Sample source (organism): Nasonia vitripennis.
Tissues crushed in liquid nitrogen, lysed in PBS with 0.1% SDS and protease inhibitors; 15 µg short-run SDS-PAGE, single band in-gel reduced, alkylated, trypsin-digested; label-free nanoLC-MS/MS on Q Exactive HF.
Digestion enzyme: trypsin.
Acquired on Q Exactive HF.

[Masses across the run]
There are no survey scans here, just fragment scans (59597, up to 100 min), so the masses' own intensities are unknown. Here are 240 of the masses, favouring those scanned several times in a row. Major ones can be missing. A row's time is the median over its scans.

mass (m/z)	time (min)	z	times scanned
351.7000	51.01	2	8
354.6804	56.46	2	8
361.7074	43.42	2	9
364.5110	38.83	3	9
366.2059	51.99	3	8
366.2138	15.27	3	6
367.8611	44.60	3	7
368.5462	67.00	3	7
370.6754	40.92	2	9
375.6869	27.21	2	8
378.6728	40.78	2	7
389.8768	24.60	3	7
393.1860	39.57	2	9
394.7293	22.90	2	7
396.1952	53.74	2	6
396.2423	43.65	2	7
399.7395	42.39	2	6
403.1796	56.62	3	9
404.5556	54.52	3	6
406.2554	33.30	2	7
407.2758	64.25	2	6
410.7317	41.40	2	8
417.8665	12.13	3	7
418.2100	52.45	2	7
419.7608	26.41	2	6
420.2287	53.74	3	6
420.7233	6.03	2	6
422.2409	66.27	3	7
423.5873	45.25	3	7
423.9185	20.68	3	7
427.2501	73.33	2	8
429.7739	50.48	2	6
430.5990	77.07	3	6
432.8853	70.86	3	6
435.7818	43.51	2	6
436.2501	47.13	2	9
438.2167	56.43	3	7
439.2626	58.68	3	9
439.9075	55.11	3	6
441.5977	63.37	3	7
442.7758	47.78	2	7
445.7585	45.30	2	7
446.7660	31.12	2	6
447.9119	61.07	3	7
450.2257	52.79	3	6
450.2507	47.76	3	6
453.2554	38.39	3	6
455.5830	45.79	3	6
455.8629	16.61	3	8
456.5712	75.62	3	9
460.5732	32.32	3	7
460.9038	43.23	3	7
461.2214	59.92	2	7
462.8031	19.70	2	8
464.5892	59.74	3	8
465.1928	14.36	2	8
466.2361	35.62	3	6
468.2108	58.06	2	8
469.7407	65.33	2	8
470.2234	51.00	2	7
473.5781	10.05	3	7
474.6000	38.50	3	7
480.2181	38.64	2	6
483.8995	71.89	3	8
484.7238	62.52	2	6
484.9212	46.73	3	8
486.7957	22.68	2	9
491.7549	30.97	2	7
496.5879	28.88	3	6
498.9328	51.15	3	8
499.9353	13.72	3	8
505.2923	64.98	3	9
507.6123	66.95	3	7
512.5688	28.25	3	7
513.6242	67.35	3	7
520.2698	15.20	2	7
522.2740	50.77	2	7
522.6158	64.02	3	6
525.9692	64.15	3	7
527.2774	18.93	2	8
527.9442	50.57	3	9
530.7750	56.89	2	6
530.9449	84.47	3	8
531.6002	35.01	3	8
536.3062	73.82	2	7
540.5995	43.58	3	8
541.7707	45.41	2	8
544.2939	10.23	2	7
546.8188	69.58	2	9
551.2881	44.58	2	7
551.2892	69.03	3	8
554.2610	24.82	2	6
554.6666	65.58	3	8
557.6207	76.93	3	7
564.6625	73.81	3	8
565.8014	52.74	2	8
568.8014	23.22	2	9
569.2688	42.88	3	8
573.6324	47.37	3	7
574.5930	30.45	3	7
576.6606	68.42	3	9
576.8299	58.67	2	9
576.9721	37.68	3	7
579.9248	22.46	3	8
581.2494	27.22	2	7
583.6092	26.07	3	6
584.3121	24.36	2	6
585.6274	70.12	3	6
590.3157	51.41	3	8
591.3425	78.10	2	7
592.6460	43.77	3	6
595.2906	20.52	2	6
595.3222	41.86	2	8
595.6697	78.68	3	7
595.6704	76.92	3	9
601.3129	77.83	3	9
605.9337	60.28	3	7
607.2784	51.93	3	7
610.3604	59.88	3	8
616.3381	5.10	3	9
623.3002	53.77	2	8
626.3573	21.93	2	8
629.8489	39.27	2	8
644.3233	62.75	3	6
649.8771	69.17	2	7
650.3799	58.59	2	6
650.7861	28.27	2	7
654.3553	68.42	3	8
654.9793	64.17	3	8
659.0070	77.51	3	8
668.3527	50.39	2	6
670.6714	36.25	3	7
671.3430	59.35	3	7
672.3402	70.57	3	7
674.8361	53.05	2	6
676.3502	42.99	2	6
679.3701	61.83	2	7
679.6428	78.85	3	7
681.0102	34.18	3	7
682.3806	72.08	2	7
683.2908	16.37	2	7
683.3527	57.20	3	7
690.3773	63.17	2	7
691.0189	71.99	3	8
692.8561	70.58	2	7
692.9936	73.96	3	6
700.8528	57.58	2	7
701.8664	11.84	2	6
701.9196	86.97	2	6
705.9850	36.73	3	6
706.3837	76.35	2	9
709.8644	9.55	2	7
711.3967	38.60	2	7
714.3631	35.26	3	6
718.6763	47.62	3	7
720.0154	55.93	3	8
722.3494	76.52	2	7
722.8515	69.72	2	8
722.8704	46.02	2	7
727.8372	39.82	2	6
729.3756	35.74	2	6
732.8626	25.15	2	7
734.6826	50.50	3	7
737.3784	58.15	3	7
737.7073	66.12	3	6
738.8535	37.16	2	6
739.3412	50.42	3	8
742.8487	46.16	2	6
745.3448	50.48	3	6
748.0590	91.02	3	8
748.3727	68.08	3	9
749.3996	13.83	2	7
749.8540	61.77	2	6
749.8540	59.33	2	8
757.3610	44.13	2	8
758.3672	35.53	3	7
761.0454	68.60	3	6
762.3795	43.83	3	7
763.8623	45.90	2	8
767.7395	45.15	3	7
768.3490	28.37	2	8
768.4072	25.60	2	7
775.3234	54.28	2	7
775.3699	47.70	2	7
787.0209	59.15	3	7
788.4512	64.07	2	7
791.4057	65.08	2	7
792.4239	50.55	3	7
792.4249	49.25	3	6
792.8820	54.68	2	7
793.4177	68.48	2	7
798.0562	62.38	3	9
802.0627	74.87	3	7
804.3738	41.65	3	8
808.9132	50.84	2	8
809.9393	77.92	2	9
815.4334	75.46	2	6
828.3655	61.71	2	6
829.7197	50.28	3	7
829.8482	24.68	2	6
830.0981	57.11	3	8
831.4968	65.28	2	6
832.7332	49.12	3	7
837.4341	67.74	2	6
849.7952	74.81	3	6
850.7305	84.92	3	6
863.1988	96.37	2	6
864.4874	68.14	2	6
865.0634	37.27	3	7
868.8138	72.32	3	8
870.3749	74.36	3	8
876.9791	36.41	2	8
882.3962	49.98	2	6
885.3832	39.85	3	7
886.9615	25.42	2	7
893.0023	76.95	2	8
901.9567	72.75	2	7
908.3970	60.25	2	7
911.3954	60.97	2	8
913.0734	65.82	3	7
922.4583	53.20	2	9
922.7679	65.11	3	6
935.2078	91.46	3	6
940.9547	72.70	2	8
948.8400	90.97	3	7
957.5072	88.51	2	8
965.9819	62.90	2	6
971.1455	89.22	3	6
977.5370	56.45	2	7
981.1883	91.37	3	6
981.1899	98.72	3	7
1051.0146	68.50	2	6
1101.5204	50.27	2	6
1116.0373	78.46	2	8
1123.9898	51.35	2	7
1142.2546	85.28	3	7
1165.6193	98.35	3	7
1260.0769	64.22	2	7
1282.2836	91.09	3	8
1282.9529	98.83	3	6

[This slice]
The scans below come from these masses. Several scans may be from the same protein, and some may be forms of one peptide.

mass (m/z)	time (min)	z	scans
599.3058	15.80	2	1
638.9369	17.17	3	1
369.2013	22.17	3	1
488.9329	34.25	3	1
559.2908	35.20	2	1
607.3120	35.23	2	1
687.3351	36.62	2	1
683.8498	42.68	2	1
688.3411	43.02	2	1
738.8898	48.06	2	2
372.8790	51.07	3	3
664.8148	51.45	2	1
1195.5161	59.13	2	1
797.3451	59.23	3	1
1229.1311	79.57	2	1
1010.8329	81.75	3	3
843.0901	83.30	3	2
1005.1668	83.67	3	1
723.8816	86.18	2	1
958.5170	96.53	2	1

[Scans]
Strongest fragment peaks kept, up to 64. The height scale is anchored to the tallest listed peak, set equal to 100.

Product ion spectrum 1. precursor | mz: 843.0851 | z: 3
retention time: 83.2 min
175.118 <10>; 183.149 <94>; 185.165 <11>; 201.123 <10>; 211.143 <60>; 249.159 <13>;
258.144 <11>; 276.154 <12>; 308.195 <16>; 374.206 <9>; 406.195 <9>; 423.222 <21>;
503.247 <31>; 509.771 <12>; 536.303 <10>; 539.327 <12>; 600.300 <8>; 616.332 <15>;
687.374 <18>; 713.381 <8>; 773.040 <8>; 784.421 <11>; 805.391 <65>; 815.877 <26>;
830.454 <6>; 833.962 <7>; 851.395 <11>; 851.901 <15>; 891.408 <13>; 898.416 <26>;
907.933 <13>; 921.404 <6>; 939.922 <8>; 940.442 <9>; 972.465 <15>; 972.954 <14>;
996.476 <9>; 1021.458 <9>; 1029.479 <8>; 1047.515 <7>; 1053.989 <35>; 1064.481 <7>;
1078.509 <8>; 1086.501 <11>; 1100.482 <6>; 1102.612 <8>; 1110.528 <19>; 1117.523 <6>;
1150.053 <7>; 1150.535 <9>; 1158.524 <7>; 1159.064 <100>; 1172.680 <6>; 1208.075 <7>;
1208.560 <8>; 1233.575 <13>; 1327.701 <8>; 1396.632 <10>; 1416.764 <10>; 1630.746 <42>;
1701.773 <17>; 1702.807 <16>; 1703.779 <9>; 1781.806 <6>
Best match: no confident match

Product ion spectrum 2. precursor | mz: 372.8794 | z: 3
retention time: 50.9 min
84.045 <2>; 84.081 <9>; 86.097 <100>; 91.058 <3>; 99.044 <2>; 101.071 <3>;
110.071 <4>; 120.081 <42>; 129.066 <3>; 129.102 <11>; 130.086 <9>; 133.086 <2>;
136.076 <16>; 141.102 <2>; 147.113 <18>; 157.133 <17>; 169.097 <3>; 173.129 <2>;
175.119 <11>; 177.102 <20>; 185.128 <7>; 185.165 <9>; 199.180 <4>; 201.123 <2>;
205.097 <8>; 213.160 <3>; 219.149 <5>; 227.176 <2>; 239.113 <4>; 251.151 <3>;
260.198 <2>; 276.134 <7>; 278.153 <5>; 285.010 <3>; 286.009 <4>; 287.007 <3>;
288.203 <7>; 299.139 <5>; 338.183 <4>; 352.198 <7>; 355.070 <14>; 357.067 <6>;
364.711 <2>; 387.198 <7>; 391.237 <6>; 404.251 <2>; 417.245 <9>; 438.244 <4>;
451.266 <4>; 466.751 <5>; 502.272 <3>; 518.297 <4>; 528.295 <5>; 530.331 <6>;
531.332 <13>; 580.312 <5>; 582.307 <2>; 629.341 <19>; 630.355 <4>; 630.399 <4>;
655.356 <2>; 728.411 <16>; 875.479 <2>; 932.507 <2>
Best match: IAGFVTHLMK (prob. 99%)
Explained peaks: 84.08 imm K-17; 86.10 imm L/I; 101.07 internal AG-28; 110.07 imm H; 120.08 imm F; 129.07 internal AG; 129.10 y1-18; 130.09 y1-17; 147.11 y1; 157.13 a2; 173.13 internal VT-28; 177.10 internal GF-28; 185.13 b2; 201.12 internal VT; 205.10 internal GF; 239.11 internal TH; 251.15 internal HL; 276.13 internal AGF; 278.15 y2; 338.18 internal VTH; 352.20 internal THL; 364.71 y6^2+; 391.24 y3; 438.24 y7^2+; 451.27 internal VTHL; 466.75 y8^2+; 502.27 y9^2+; 528.30 y4; 629.34 y5; 728.41 y6; 875.48 y7; 932.51 y8

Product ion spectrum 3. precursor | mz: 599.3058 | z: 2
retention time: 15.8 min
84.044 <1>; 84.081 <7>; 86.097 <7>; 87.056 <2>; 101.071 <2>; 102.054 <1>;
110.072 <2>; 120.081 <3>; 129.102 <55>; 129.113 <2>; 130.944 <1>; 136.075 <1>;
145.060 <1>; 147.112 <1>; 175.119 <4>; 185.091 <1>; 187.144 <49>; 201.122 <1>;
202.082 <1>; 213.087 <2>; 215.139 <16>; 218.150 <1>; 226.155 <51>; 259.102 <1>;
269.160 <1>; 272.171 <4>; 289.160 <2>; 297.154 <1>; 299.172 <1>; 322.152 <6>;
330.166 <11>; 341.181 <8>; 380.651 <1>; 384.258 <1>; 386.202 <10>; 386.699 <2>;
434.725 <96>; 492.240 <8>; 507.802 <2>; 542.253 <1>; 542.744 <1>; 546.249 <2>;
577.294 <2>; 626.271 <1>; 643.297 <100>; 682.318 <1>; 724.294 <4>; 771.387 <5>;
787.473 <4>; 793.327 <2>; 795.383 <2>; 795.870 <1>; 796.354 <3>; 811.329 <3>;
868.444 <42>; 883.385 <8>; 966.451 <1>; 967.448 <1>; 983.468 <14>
Best match: TIDPKPC(+57.02)NPR (prob. 99%)
Explained peaks: 84.08 imm K-17; 86.10 imm L/I; 87.06 imm N; 129.11 imm R; 175.12 y1; 185.09 internal DP-28; 187.14 a2; 213.09 internal DP; 215.14 b2; 226.16 internal PK; 272.17 y2; 322.15 y5^2+; 330.17 b3; 341.18 internal DPK; 386.20 y6^2+; 434.73 y7^2+; 492.24 y8^2+; 546.25 y4; 626.27 y5-17; 643.30 y5; 771.39 y6; 868.44 y7; 966.45 y8-17; 967.45 y8-17 isotope; 983.47 y8

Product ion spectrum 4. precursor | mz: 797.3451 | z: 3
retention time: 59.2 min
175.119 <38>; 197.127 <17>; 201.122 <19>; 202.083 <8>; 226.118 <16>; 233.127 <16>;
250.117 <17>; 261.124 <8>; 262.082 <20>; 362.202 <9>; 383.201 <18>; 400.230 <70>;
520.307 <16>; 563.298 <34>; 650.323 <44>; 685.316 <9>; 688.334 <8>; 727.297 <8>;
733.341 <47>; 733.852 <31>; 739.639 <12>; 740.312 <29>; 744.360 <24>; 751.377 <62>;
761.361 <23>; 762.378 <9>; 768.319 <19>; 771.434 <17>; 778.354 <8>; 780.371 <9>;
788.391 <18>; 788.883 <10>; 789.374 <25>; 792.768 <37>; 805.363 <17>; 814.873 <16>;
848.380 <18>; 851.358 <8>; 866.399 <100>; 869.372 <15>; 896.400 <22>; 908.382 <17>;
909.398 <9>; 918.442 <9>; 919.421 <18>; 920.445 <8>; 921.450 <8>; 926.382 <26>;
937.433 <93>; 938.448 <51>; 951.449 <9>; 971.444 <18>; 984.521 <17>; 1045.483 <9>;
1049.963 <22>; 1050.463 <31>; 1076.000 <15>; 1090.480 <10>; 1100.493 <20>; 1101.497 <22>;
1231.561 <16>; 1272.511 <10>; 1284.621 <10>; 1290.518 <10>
Best match: TPDYAGYTGYSNYADTSYPQR (prob. 99%)
Explained peaks: 175.12 y1; 202.08 internal SN; 226.12 internal PQ; 233.13 internal YP-28; 261.12 internal YP; 383.20 y3-17; 400.23 y3; 563.30 y4; 650.32 y5; 751.38 y6; 768.32 b7; 848.38 y7-18; 851.36 b8-18; 866.40 y7; 869.37 b8; 908.38 b9-18; 919.42 y8-18; 926.38 b9; 937.43 y8; 1100.49 y9; 1101.50 y9 isotope; 1272.51 b12-18; 1290.52 b12

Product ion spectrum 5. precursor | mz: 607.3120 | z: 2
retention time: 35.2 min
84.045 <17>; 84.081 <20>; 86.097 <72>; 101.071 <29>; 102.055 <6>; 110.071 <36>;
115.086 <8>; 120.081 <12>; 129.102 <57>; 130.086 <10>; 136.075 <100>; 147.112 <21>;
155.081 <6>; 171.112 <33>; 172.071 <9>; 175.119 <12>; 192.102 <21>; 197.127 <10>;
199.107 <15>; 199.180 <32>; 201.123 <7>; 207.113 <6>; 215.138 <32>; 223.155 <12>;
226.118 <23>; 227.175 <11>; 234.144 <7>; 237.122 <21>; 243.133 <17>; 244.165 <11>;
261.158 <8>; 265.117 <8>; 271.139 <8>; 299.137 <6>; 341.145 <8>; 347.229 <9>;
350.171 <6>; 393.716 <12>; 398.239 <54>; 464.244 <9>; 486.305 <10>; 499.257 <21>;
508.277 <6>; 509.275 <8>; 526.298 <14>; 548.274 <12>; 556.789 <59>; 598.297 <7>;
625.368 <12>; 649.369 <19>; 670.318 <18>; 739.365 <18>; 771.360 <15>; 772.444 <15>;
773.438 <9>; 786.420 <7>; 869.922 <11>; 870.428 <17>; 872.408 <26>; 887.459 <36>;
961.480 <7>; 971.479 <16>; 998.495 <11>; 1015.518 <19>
Best match: TPQDFVQPGPK (prob. 99%)
Explained peaks: 84.05 imm Q-17; 84.08 imm K-17; 101.07 imm Q; 120.08 imm F; 129.10 y1-18; 130.09 y1-17; 147.11 y1; 171.11 a2; 199.11 b2; 244.17 y2; 341.15 internal PQD; 398.24 y4; 499.26 y9-18^2+; 509.28 y5-17; 526.30 y5; 548.27 y10-17^2+; 556.79 y10^2+; 625.37 y6; 670.32 b6-18; 870.43 y8-17; 887.46 y8; 998.50 y9-17; 1015.52 y9

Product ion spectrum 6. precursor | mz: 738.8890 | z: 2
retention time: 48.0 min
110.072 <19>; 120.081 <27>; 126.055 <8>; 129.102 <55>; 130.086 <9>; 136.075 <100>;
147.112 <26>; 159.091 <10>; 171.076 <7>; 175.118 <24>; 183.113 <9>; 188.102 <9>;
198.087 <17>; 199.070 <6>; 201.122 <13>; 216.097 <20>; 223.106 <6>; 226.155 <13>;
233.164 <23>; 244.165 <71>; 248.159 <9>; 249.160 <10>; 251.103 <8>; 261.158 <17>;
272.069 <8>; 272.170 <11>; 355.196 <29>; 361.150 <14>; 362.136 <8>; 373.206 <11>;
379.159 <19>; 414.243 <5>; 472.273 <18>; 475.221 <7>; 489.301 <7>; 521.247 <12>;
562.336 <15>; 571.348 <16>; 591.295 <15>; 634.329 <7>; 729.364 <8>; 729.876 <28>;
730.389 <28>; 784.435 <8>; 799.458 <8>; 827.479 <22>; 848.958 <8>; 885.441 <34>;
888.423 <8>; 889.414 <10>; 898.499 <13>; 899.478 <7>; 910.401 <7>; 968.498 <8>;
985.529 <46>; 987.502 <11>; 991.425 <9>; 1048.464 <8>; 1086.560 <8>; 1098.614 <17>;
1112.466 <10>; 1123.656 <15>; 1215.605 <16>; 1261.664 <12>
Best match: QSYLSNNVVVEPK (prob. 99%)
Explained peaks: 129.10 y1-18; 130.09 y1-17; 136.08 imm Y; 147.11 y1; 183.11 internal LS-18; 188.10 a2; 198.09 b2-18; 199.07 b2-17; 201.12 internal LS; 216.10 b2; 223.11 internal SY-28; 226.16 y2-18; 244.17 y2; 251.10 internal SY; 355.20 y3-18; 361.15 b3-18; 362.14 b3-17; 373.21 y3; 379.16 b3; 472.27 y4; 475.22 b4-17; 571.35 y5; 729.88 parent-18^2+; 888.42 b8-18; 898.50 y8; 968.50 y9-17; 985.53 y9; 1086.56 b10-18; 1098.61 y10; 1215.61 b11-18; 1261.66 y11

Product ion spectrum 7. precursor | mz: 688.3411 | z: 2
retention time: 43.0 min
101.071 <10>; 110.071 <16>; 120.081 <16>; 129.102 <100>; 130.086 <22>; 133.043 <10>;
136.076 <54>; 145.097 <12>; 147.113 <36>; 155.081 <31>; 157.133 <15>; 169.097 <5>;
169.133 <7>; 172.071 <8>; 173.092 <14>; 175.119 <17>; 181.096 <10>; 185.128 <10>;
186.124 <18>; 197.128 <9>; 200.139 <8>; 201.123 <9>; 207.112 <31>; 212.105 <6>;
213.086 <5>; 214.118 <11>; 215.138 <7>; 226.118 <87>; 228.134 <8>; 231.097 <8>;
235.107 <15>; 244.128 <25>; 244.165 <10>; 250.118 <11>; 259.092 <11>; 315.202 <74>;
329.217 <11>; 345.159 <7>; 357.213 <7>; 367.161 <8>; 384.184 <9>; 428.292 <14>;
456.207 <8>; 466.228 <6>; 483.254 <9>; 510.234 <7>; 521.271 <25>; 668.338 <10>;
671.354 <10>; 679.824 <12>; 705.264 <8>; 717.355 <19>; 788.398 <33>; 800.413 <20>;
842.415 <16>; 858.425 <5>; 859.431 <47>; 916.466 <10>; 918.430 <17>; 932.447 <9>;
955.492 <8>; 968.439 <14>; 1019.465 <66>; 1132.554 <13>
Best match: ATALC(+57.02)AAC(+57.02)ELPAK (prob. 99%)
Explained peaks: 129.10 y1-18; 130.09 y1-17; 133.04 imm C(cam); 145.10 a2; 147.11 y1; 155.08 b2-18; 157.13 internal AL-28; 169.10 internal PA; 173.09 b2; 185.13 internal AL; 200.14 y2-18; 201.12 y2-17; 226.12 b3-18; 244.13 b3; 315.20 y3; 329.22 a4; 345.16 internal ALC(+57.02); 357.21 b4; 428.29 y4; 510.23 y9^2+; 679.82 parent-17^2+; 717.36 y6; 788.40 y7; 842.42 y8-17; 859.43 y8; 1019.47 y9; 1132.55 y10

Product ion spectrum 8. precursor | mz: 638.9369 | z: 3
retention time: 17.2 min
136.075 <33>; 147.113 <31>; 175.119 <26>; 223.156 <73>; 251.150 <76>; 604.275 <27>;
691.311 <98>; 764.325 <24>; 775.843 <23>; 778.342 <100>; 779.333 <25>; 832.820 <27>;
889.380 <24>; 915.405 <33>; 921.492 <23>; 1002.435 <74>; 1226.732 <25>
Best match: HLDDDVSMSHSSNNNSR (prob. 99%)
Explained peaks: 175.12 y1; 223.16 a2; 251.15 b2; 604.28 y5; 691.31 y6; 764.33 b7-18; 778.34 y7; 889.38 y16^2+; 915.41 y8; 1002.44 y9

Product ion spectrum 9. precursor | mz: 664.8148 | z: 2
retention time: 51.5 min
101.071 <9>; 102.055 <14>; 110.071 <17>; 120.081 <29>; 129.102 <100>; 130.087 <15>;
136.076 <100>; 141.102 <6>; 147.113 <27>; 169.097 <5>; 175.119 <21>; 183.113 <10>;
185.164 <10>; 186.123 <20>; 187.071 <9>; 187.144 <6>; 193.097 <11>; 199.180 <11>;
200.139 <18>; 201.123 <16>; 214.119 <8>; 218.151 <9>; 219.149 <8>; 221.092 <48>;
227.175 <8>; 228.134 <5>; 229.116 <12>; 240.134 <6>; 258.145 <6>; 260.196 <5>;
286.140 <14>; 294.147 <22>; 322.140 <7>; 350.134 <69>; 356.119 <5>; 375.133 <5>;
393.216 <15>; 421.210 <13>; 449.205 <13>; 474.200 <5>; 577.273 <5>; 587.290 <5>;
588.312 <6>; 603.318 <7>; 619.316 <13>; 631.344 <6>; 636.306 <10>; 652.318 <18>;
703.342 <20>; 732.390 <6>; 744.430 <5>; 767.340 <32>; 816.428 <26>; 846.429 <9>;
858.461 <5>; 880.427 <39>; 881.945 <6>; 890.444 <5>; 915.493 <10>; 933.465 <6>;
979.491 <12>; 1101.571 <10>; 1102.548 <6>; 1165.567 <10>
Best match: YGEVIDC(+57.02)VVM(+15.99)K (prob. 99%)
Explained peaks: 102.06 imm E; 129.10 y1-18; 130.09 y1-17; 136.08 imm Y; 147.11 y1; 187.07 internal GE; 193.10 a2; 201.12 internal EV-28; 221.09 b2; 229.12 internal EV; 286.14 internal GEV; 294.15 y2; 322.14 a3; 350.13 b3; 375.13 internal DC(+57.02)V; 393.22 y3; 421.21 a4; 449.21 b4; 474.20 internal DC(+57.02)VV; 652.32 y5; 703.34 y6-64; 767.34 y6; 816.43 y7-64; 880.43 y7; 915.49 y8-64; 979.49 y8; 1165.57 y10

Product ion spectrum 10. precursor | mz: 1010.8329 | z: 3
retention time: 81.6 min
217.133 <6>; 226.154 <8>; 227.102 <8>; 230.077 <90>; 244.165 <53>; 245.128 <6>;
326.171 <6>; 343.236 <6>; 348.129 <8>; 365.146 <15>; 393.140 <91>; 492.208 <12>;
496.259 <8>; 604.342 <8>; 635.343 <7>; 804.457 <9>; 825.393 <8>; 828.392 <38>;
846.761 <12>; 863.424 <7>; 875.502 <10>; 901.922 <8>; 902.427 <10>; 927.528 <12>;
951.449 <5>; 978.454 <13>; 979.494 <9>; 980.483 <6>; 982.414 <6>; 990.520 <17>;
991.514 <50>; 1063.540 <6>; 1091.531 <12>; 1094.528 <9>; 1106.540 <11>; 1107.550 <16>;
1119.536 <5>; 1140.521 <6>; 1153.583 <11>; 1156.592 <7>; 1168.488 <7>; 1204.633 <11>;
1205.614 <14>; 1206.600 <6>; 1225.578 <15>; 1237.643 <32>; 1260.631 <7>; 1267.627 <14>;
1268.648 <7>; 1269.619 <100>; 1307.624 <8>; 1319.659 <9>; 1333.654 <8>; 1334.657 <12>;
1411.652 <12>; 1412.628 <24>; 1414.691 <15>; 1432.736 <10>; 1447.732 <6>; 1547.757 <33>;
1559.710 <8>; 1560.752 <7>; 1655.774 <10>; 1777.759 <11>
Best match: DNYVPEVSALEHDIIEVDPETKEM(+15.99)LK at M+1 (prob. 90%)
Explained peaks: 227.10 internal PE; 230.08 b2; 326.17 internal VPE; 343.24 y3-64; 365.15 a3; 393.14 b3; 492.21 b4; 496.26 y8^2+; 991.51 y8; 1063.54 y18^2+; 1106.54 y9; 1107.55 y9 isotope; 1156.59 y20^2+; 1205.61 y10; 1260.63 y22-18^2+; 1334.66 y11; 1447.73 y12

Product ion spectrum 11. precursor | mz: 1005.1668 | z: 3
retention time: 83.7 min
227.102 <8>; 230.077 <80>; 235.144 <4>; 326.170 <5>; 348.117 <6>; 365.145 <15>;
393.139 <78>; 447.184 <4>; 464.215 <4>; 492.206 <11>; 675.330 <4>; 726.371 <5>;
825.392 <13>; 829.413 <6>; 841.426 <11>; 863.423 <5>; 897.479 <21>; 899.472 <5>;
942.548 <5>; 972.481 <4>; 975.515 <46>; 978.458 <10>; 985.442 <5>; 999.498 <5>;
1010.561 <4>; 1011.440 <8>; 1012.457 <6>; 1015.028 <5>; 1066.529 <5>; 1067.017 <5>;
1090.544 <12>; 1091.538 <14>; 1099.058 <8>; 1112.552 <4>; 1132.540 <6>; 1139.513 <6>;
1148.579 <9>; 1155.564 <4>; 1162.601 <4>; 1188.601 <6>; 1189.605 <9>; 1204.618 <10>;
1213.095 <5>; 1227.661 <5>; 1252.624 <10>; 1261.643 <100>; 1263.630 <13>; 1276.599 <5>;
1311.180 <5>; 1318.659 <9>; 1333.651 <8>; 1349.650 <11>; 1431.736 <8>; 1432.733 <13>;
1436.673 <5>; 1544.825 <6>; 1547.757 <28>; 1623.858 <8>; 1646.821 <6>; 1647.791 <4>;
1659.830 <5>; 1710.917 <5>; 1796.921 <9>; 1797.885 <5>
Best match: DNYVPEVSALEHDIIEVDPETKEMLK (prob. 99%)
Explained peaks: 227.10 internal PE; 230.08 b2; 326.17 internal VPE; 365.15 a3; 393.14 b3; 464.22 a4; 492.21 b4; 975.52 y8; 999.50 parent-17^3+; 1090.54 y9; 1091.54 y9 isotope; 1099.06 y19^2+; 1148.58 y20^2+; 1189.61 y10; 1204.62 y21-17^2+; 1213.10 y21^2+; 1252.62 y22-18^2+; 1261.64 y22^2+; 1311.18 y23^2+; 1318.66 y11; 1431.74 y12; 1432.73 y12 isotope; 1544.83 y13; 1659.83 y14; 1796.92 y15

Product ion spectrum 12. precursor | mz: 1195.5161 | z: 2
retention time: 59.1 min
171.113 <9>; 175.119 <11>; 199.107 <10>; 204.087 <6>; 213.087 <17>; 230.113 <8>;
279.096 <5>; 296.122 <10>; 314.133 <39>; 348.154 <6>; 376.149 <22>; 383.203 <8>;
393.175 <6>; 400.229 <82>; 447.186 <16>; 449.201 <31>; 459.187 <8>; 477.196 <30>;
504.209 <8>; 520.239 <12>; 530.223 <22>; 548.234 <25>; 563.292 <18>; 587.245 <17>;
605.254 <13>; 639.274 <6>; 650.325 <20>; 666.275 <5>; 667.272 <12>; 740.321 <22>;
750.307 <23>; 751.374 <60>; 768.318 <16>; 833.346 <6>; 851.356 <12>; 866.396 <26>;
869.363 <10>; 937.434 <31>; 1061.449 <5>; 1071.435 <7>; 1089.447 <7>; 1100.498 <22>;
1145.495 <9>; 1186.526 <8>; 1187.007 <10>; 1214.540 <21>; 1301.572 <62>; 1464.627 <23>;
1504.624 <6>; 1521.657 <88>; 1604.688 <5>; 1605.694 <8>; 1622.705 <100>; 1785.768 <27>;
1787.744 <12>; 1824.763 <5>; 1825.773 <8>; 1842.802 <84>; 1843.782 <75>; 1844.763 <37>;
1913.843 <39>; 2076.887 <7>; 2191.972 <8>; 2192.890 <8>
Same neutral mass as scan 4, at another charge and at about the same time. The peaks in common include that scan's y1, y3, y4, y5, y6, y7, y8 and y9.
Best match: TPDYAGYTGYSNYADTSYPQR (prob. 99%)
Explained peaks: 171.11 a2; 175.12 y1; 199.11 b2; 213.09 internal PD; 279.10 internal DY; 296.12 b3-18; 314.13 b3; 348.15 internal SYP; 376.15 internal PDY; 383.20 y3-17; 393.18 internal AGYT; 400.23 y3; 447.19 internal PDYA; 449.20 a4; 459.19 b4-18; 477.20 b4; 504.21 internal PDYAG; 520.24 a5; 530.22 b5-18; 548.23 b5; 563.29 y4; 587.25 b6-18; 605.25 b6; 650.33 y5; 667.27 internal PDYAGY; 740.32 a7; 750.31 b7-18; 751.37 y6; 768.32 b7; 851.36 b8-18; 866.40 y7; 869.36 b8; 937.43 y8; 1061.45 a10; 1071.44 b10-18; 1089.45 b10; 1100.50 y9; 1187.01 parent-17^2+; 1214.54 y10; 1301.57 y11; 1464.63 y12; 1504.62 y13-17; 1521.66 y13; 1604.69 y14-18; 1605.69 y14-18 isotope; 1622.71 y14; 1785.77 y15; 1824.76 y16-18; 1825.77 y16-17; 1842.80 y16; 2076.89 y18

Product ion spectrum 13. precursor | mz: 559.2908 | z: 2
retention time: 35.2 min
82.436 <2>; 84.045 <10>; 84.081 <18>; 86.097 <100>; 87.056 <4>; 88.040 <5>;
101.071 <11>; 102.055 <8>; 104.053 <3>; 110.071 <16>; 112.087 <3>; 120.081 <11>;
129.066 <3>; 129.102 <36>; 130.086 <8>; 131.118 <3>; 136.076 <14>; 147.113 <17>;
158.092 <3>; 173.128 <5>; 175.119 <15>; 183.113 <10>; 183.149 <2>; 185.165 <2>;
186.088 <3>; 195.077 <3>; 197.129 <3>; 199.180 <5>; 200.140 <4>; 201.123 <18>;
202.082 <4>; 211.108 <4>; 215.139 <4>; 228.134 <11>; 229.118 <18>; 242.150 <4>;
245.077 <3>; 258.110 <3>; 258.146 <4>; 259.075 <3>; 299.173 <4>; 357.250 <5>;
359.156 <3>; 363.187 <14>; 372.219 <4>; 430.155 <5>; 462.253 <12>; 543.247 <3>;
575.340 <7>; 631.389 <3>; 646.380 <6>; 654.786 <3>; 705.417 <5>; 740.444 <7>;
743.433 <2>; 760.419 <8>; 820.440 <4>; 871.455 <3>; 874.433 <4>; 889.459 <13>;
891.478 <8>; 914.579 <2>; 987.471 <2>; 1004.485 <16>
Best match: IDENAIVSEK (prob. 99%)
Explained peaks: 84.05 imm E-18; 84.08 imm K-17; 86.10 imm L/I; 87.06 imm N; 88.04 imm D; 102.06 imm E; 129.10 y1-18; 130.09 y1-17; 147.11 y1; 158.09 internal NA-28; 186.09 internal NA; 201.12 a2; 211.11 b2-18; 229.12 b2; 245.08 internal DE; 258.15 y2-18; 299.17 internal NAI; 363.19 y3; 430.16 internal DENA; 462.25 y4; 543.25 b5; 575.34 y5; 646.38 y6; 760.42 y7; 871.46 y8-18; 889.46 y8; 987.47 y9-17; 1004.49 y9

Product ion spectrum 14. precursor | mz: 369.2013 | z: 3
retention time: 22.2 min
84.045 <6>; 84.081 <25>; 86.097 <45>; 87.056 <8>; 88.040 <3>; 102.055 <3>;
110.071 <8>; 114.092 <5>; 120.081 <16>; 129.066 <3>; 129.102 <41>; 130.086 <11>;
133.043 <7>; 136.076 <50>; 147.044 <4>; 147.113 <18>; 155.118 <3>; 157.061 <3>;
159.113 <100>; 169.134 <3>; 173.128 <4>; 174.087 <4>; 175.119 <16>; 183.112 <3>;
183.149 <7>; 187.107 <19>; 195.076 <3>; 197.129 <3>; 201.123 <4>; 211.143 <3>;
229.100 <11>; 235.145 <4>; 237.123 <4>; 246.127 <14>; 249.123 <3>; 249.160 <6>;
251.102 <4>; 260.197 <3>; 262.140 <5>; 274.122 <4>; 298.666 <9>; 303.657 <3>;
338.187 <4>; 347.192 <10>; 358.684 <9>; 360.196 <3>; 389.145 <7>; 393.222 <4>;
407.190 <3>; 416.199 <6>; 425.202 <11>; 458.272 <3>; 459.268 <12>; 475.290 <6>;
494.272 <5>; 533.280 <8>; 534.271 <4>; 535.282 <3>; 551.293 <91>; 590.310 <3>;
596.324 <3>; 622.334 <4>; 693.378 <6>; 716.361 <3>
Best match: NSPLPHGNLR at M+1 (prob. 40%)
Explained peaks: 86.10 imm L/I; 87.06 a1; 110.07 imm H; 174.09 a2; 175.12 y1; 298.67 y5^2+; 347.19 y6^2+; 459.27 y4; 596.32 y5; 693.38 y6

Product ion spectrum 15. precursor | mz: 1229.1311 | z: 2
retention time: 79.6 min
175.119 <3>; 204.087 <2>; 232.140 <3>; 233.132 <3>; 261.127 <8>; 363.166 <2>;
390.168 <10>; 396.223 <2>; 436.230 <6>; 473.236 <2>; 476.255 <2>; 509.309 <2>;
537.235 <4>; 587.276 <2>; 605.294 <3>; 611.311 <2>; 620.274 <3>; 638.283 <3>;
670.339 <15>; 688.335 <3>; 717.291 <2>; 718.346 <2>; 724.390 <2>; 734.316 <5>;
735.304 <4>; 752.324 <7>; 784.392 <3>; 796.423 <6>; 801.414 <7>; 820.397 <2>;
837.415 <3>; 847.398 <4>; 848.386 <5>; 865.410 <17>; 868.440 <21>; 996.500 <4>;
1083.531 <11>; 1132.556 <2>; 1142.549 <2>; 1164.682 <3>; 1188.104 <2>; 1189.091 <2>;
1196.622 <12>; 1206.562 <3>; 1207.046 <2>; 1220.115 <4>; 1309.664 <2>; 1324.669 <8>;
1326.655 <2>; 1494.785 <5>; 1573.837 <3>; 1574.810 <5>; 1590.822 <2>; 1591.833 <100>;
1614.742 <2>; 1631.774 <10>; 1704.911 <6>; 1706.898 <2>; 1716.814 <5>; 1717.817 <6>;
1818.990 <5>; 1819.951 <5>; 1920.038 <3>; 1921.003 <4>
Best match: M(+15.99)LEFTNIPGLQISQPTPHGFGR at M+1 (prob. 99%)
Explained peaks: 175.12 y1; 232.14 y2; 233.13 a2; 261.13 b2; 363.17 internal FTN; 390.17 b3; 396.22 internal PGLQ; 436.23 y4; 473.24 b4-64; 509.31 internal PGLQI; 537.24 b4; 620.27 b5-18; 638.28 b5; 670.34 y6; 734.32 b6-18; 735.30 b6-17; 752.32 b6; 796.42 y15^2+; 801.41 b7-64; 837.42 a7; 847.40 b7-18; 848.39 b7-17; 865.41 b7; 868.44 y8; 996.50 y9; 1083.53 y10; 1132.56 b10; 1196.62 y11; 1220.12 parent-17^2+; 1324.67 y12; 1494.79 y14; 1573.84 y15-18; 1574.81 y15-17; 1591.83 y15; 1704.91 y16; 1819.95 b17-64

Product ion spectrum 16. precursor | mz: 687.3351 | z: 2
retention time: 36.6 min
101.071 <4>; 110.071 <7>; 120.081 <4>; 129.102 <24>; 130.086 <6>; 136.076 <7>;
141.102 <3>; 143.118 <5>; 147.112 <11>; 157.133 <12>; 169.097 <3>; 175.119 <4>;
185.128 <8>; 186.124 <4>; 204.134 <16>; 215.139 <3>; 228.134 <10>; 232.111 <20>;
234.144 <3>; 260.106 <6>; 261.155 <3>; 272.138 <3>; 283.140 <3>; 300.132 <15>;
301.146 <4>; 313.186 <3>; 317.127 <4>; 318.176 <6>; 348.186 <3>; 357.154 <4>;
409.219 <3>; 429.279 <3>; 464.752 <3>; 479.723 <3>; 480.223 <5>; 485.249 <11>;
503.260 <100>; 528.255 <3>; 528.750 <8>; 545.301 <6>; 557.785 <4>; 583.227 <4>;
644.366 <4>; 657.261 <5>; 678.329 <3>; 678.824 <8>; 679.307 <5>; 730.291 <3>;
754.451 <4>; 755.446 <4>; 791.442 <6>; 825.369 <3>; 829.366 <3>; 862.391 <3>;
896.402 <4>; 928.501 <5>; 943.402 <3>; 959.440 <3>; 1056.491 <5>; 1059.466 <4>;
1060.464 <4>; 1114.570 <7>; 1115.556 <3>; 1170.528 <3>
Best match: C(+57.02)VGEHFVNLNGK (prob. 99%)
Explained peaks: 110.07 imm H; 120.08 imm F; 129.10 y1-18; 130.09 y1-17; 147.11 y1; 186.12 y2-18; 204.13 y2; 232.11 a2; 260.11 b2; 301.15 y3-17; 317.13 b3; 318.18 y3; 464.75 y8^2+; 528.75 b9^2+; 545.30 y5; 557.79 y10^2+; 583.23 b5; 644.37 y6; 678.33 parent-18^2+; 678.82 parent-17^2+; 730.29 b6; 791.44 y7; 829.37 b7; 928.50 y8; 943.40 b8; 1056.49 b9; 1114.57 y10; 1170.53 b10

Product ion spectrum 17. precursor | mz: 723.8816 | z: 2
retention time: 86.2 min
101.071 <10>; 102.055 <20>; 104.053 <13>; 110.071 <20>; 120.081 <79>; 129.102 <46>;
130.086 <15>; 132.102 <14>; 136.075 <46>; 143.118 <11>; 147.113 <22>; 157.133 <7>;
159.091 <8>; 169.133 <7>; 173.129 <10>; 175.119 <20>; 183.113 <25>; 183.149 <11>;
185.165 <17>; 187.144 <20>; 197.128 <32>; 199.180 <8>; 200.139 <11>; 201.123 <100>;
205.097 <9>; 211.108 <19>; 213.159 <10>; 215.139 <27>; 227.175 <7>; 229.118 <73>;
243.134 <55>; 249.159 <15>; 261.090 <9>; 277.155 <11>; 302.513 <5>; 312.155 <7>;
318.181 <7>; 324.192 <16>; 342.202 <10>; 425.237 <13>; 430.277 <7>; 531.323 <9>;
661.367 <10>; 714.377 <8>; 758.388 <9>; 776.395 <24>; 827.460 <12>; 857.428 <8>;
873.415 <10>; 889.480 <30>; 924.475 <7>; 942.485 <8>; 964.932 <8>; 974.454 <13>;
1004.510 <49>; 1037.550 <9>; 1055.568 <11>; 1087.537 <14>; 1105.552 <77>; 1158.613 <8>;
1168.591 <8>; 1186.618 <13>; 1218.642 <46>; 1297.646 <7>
Best match: EVLTDIDRLMEI (prob. 99%)
Explained peaks: 102.06 a1; 104.05 imm M; 132.10 y1; 185.17 internal VL-28; 187.14 internal LT-28; 197.13 internal LT-18; 201.12 a2; 211.11 b2-18; 213.16 internal VL; 215.14 internal LT; 229.12 b2; 243.13 y2-18; 261.09 internal ME; 324.19 b3-18; 342.20 b3; 425.24 b4-18; 661.37 y5; 758.39 y6-18; 776.40 y6; 889.48 y7; 924.48 b8-18; 942.49 b8; 1004.51 y8; 1037.55 b9-18; 1055.57 b9; 1087.54 y9-18; 1105.55 y9; 1158.61 a10; 1168.59 b10-18; 1186.62 b10; 1218.64 y10; 1297.65 b11-18

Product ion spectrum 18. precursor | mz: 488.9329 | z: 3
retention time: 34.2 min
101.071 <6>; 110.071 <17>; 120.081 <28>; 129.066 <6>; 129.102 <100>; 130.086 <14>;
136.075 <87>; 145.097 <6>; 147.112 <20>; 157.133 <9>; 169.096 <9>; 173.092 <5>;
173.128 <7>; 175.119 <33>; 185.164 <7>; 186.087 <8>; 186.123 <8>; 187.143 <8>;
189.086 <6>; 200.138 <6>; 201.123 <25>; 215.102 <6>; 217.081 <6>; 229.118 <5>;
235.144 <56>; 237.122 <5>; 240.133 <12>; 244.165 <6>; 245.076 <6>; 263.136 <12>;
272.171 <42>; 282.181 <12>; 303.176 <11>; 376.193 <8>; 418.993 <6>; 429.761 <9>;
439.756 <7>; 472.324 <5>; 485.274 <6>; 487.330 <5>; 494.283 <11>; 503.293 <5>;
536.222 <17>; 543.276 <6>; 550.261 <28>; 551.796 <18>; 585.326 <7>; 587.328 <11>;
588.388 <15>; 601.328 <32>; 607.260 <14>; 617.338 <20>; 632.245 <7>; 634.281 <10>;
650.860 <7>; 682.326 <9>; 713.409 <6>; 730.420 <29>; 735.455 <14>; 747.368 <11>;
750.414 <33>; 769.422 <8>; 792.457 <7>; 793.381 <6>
Best match: no reliable match

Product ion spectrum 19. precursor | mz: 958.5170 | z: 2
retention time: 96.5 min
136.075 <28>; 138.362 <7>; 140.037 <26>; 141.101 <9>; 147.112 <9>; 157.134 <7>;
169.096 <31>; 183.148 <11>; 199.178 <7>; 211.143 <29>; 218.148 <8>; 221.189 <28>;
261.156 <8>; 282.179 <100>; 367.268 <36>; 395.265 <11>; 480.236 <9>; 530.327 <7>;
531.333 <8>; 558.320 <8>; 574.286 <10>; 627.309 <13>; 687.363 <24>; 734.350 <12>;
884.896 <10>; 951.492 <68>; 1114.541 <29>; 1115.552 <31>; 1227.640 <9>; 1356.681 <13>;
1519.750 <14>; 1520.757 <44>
Best match: not identified
Some peaks fit a peptide that may have been co-isolated: LPAIYEIYPNLFFDAK, charge 2, m/z 957.50; its peaks: 147.11 y1; 211.14 b2; 218.15 y2; 282.18 b3; 395.27 b4; 627.31 y5; 951.49 y8; 1227.64 y10; 1356.68 y11; 1519.75 y12

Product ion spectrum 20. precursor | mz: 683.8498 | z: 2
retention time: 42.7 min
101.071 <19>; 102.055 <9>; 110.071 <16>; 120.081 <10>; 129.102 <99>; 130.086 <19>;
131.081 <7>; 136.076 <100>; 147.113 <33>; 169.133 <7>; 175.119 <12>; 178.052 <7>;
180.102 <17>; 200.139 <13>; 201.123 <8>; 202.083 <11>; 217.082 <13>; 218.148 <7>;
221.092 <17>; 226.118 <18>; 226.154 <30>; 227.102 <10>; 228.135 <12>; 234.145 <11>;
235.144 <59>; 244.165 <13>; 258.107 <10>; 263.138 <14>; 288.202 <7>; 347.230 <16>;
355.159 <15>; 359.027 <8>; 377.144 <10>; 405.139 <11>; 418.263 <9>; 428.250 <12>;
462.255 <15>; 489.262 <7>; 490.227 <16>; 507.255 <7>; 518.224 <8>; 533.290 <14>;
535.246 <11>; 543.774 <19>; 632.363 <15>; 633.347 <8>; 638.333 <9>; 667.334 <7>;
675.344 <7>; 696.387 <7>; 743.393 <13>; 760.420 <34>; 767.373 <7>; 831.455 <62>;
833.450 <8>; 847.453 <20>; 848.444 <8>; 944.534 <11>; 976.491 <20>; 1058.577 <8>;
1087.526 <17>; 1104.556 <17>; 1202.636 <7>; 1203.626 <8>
Best match: YVQESNALDLSK (prob. 90%); YGSNLAQVDATVK at M+1 (prob. 5%)
Explained peaks, assuming the first: 101.07 imm Q; 102.06 imm E; 129.10 y1-18; 130.09 y1-17; 136.08 imm Y; 147.11 y1; 234.15 y2; 235.14 a2; 263.14 b2; 347.23 y3; 462.26 y4; 543.77 y10-18^2+; 743.39 y7-17; 760.42 y7; 847.45 y8; 976.49 y9; 1087.53 y10-17; 1104.56 y10; 1203.63 y11

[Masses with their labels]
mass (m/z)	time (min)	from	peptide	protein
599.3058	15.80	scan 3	TIDPKPC(+57.02)NPR	RRM domain-containing protein (A0A7M7QDZ7)
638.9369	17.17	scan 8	HLDDDVSMSHSSNNNSR	Nuclear RNA export factor 1 (A0A7M7G1K2)
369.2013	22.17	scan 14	NSPLPHGNLR at M+1 (only a guess)	Nuclear RNA export factor 1 (A0A7M7G1K2), if the peptide is right
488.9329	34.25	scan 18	unknown	-
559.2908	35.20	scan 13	IDENAIVSEK	Translation initiation factor eIF2B subunit gamma (A0A7M6W5N7)
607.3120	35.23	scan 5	TPQDFVQPGPK	Translation initiation factor eIF2B subunit gamma (A0A7M6W5N7)
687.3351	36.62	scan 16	C(+57.02)VGEHFVNLNGK	RRM domain-containing protein (A0A7M7QDZ7)
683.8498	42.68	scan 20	YVQESNALDLSK	Nuclear RNA export factor 1 (A0A7M7G1K2)
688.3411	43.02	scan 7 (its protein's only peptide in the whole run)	ATALC(+57.02)AAC(+57.02)ELPAK	Trafficking protein particle complex subunit 11 (A0A7M7G6G4) (rests on one peptide)
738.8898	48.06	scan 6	QSYLSNNVVVEPK	Translation initiation factor eIF2B subunit gamma (A0A7M6W5N7)
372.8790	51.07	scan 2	IAGFVTHLMK	Small ribosomal subunit protein eS17 (A0A7M7GAB1)
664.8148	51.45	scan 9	YGEVIDC(+57.02)VVM(+15.99)K	RRM domain-containing protein (A0A7M7QDZ7)
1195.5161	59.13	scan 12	TPDYAGYTGYSNYADTSYPQR	RRM domain-containing protein (A0A7M7QDZ7)
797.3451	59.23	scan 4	TPDYAGYTGYSNYADTSYPQR	RRM domain-containing protein (A0A7M7QDZ7)
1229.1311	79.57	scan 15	M(+15.99)LEFTNIPGLQISQPTPHGFGR at M+1	Small ribosomal subunit protein eS17 (A0A7M7GAB1)
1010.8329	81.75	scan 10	DNYVPEVSALEHDIIEVDPETKEM(+15.99)LK at M+1	Small ribosomal subunit protein eS17 (A0A7M7GAB1)
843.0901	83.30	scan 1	unknown	-
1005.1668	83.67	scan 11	DNYVPEVSALEHDIIEVDPETKEMLK	Small ribosomal subunit protein eS17 (A0A7M7GAB1)
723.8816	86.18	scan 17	EVLTDIDRLMEI	Translation initiation factor eIF2B subunit gamma (A0A7M6W5N7)
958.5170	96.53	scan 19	unknown	-

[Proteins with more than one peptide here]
- Scans 2, 10, 11 and 15: 3 peptides of Small ribosomal subunit protein eS17 (100115357, A0A7M7GAB1). These scans cover residues 50-59 and 82-129 of its 131 residues.
- Scans 3, 4, 9, 12 and 16: 4 peptides of RRM domain-containing protein (A0A7M7QDZ7). These scans cover residues 36-46, 82-91, 160-171 and 393-413 of its 481 residues.
- Scans 5, 6, 13 and 17: 4 peptides of Translation initiation factor eIF2B subunit gamma (100117574, A0A7M6W5N7). These scans cover residues 145-155, 363-372, 377-389 and 446-457 of its 457 residues.
- Scans 8 and 20: 2 peptides of Nuclear RNA export factor 1 (A0A7M7G1K2). These scans cover residues 70-86 and 225-236 of its 640 residues. Scan 14 may belong here too.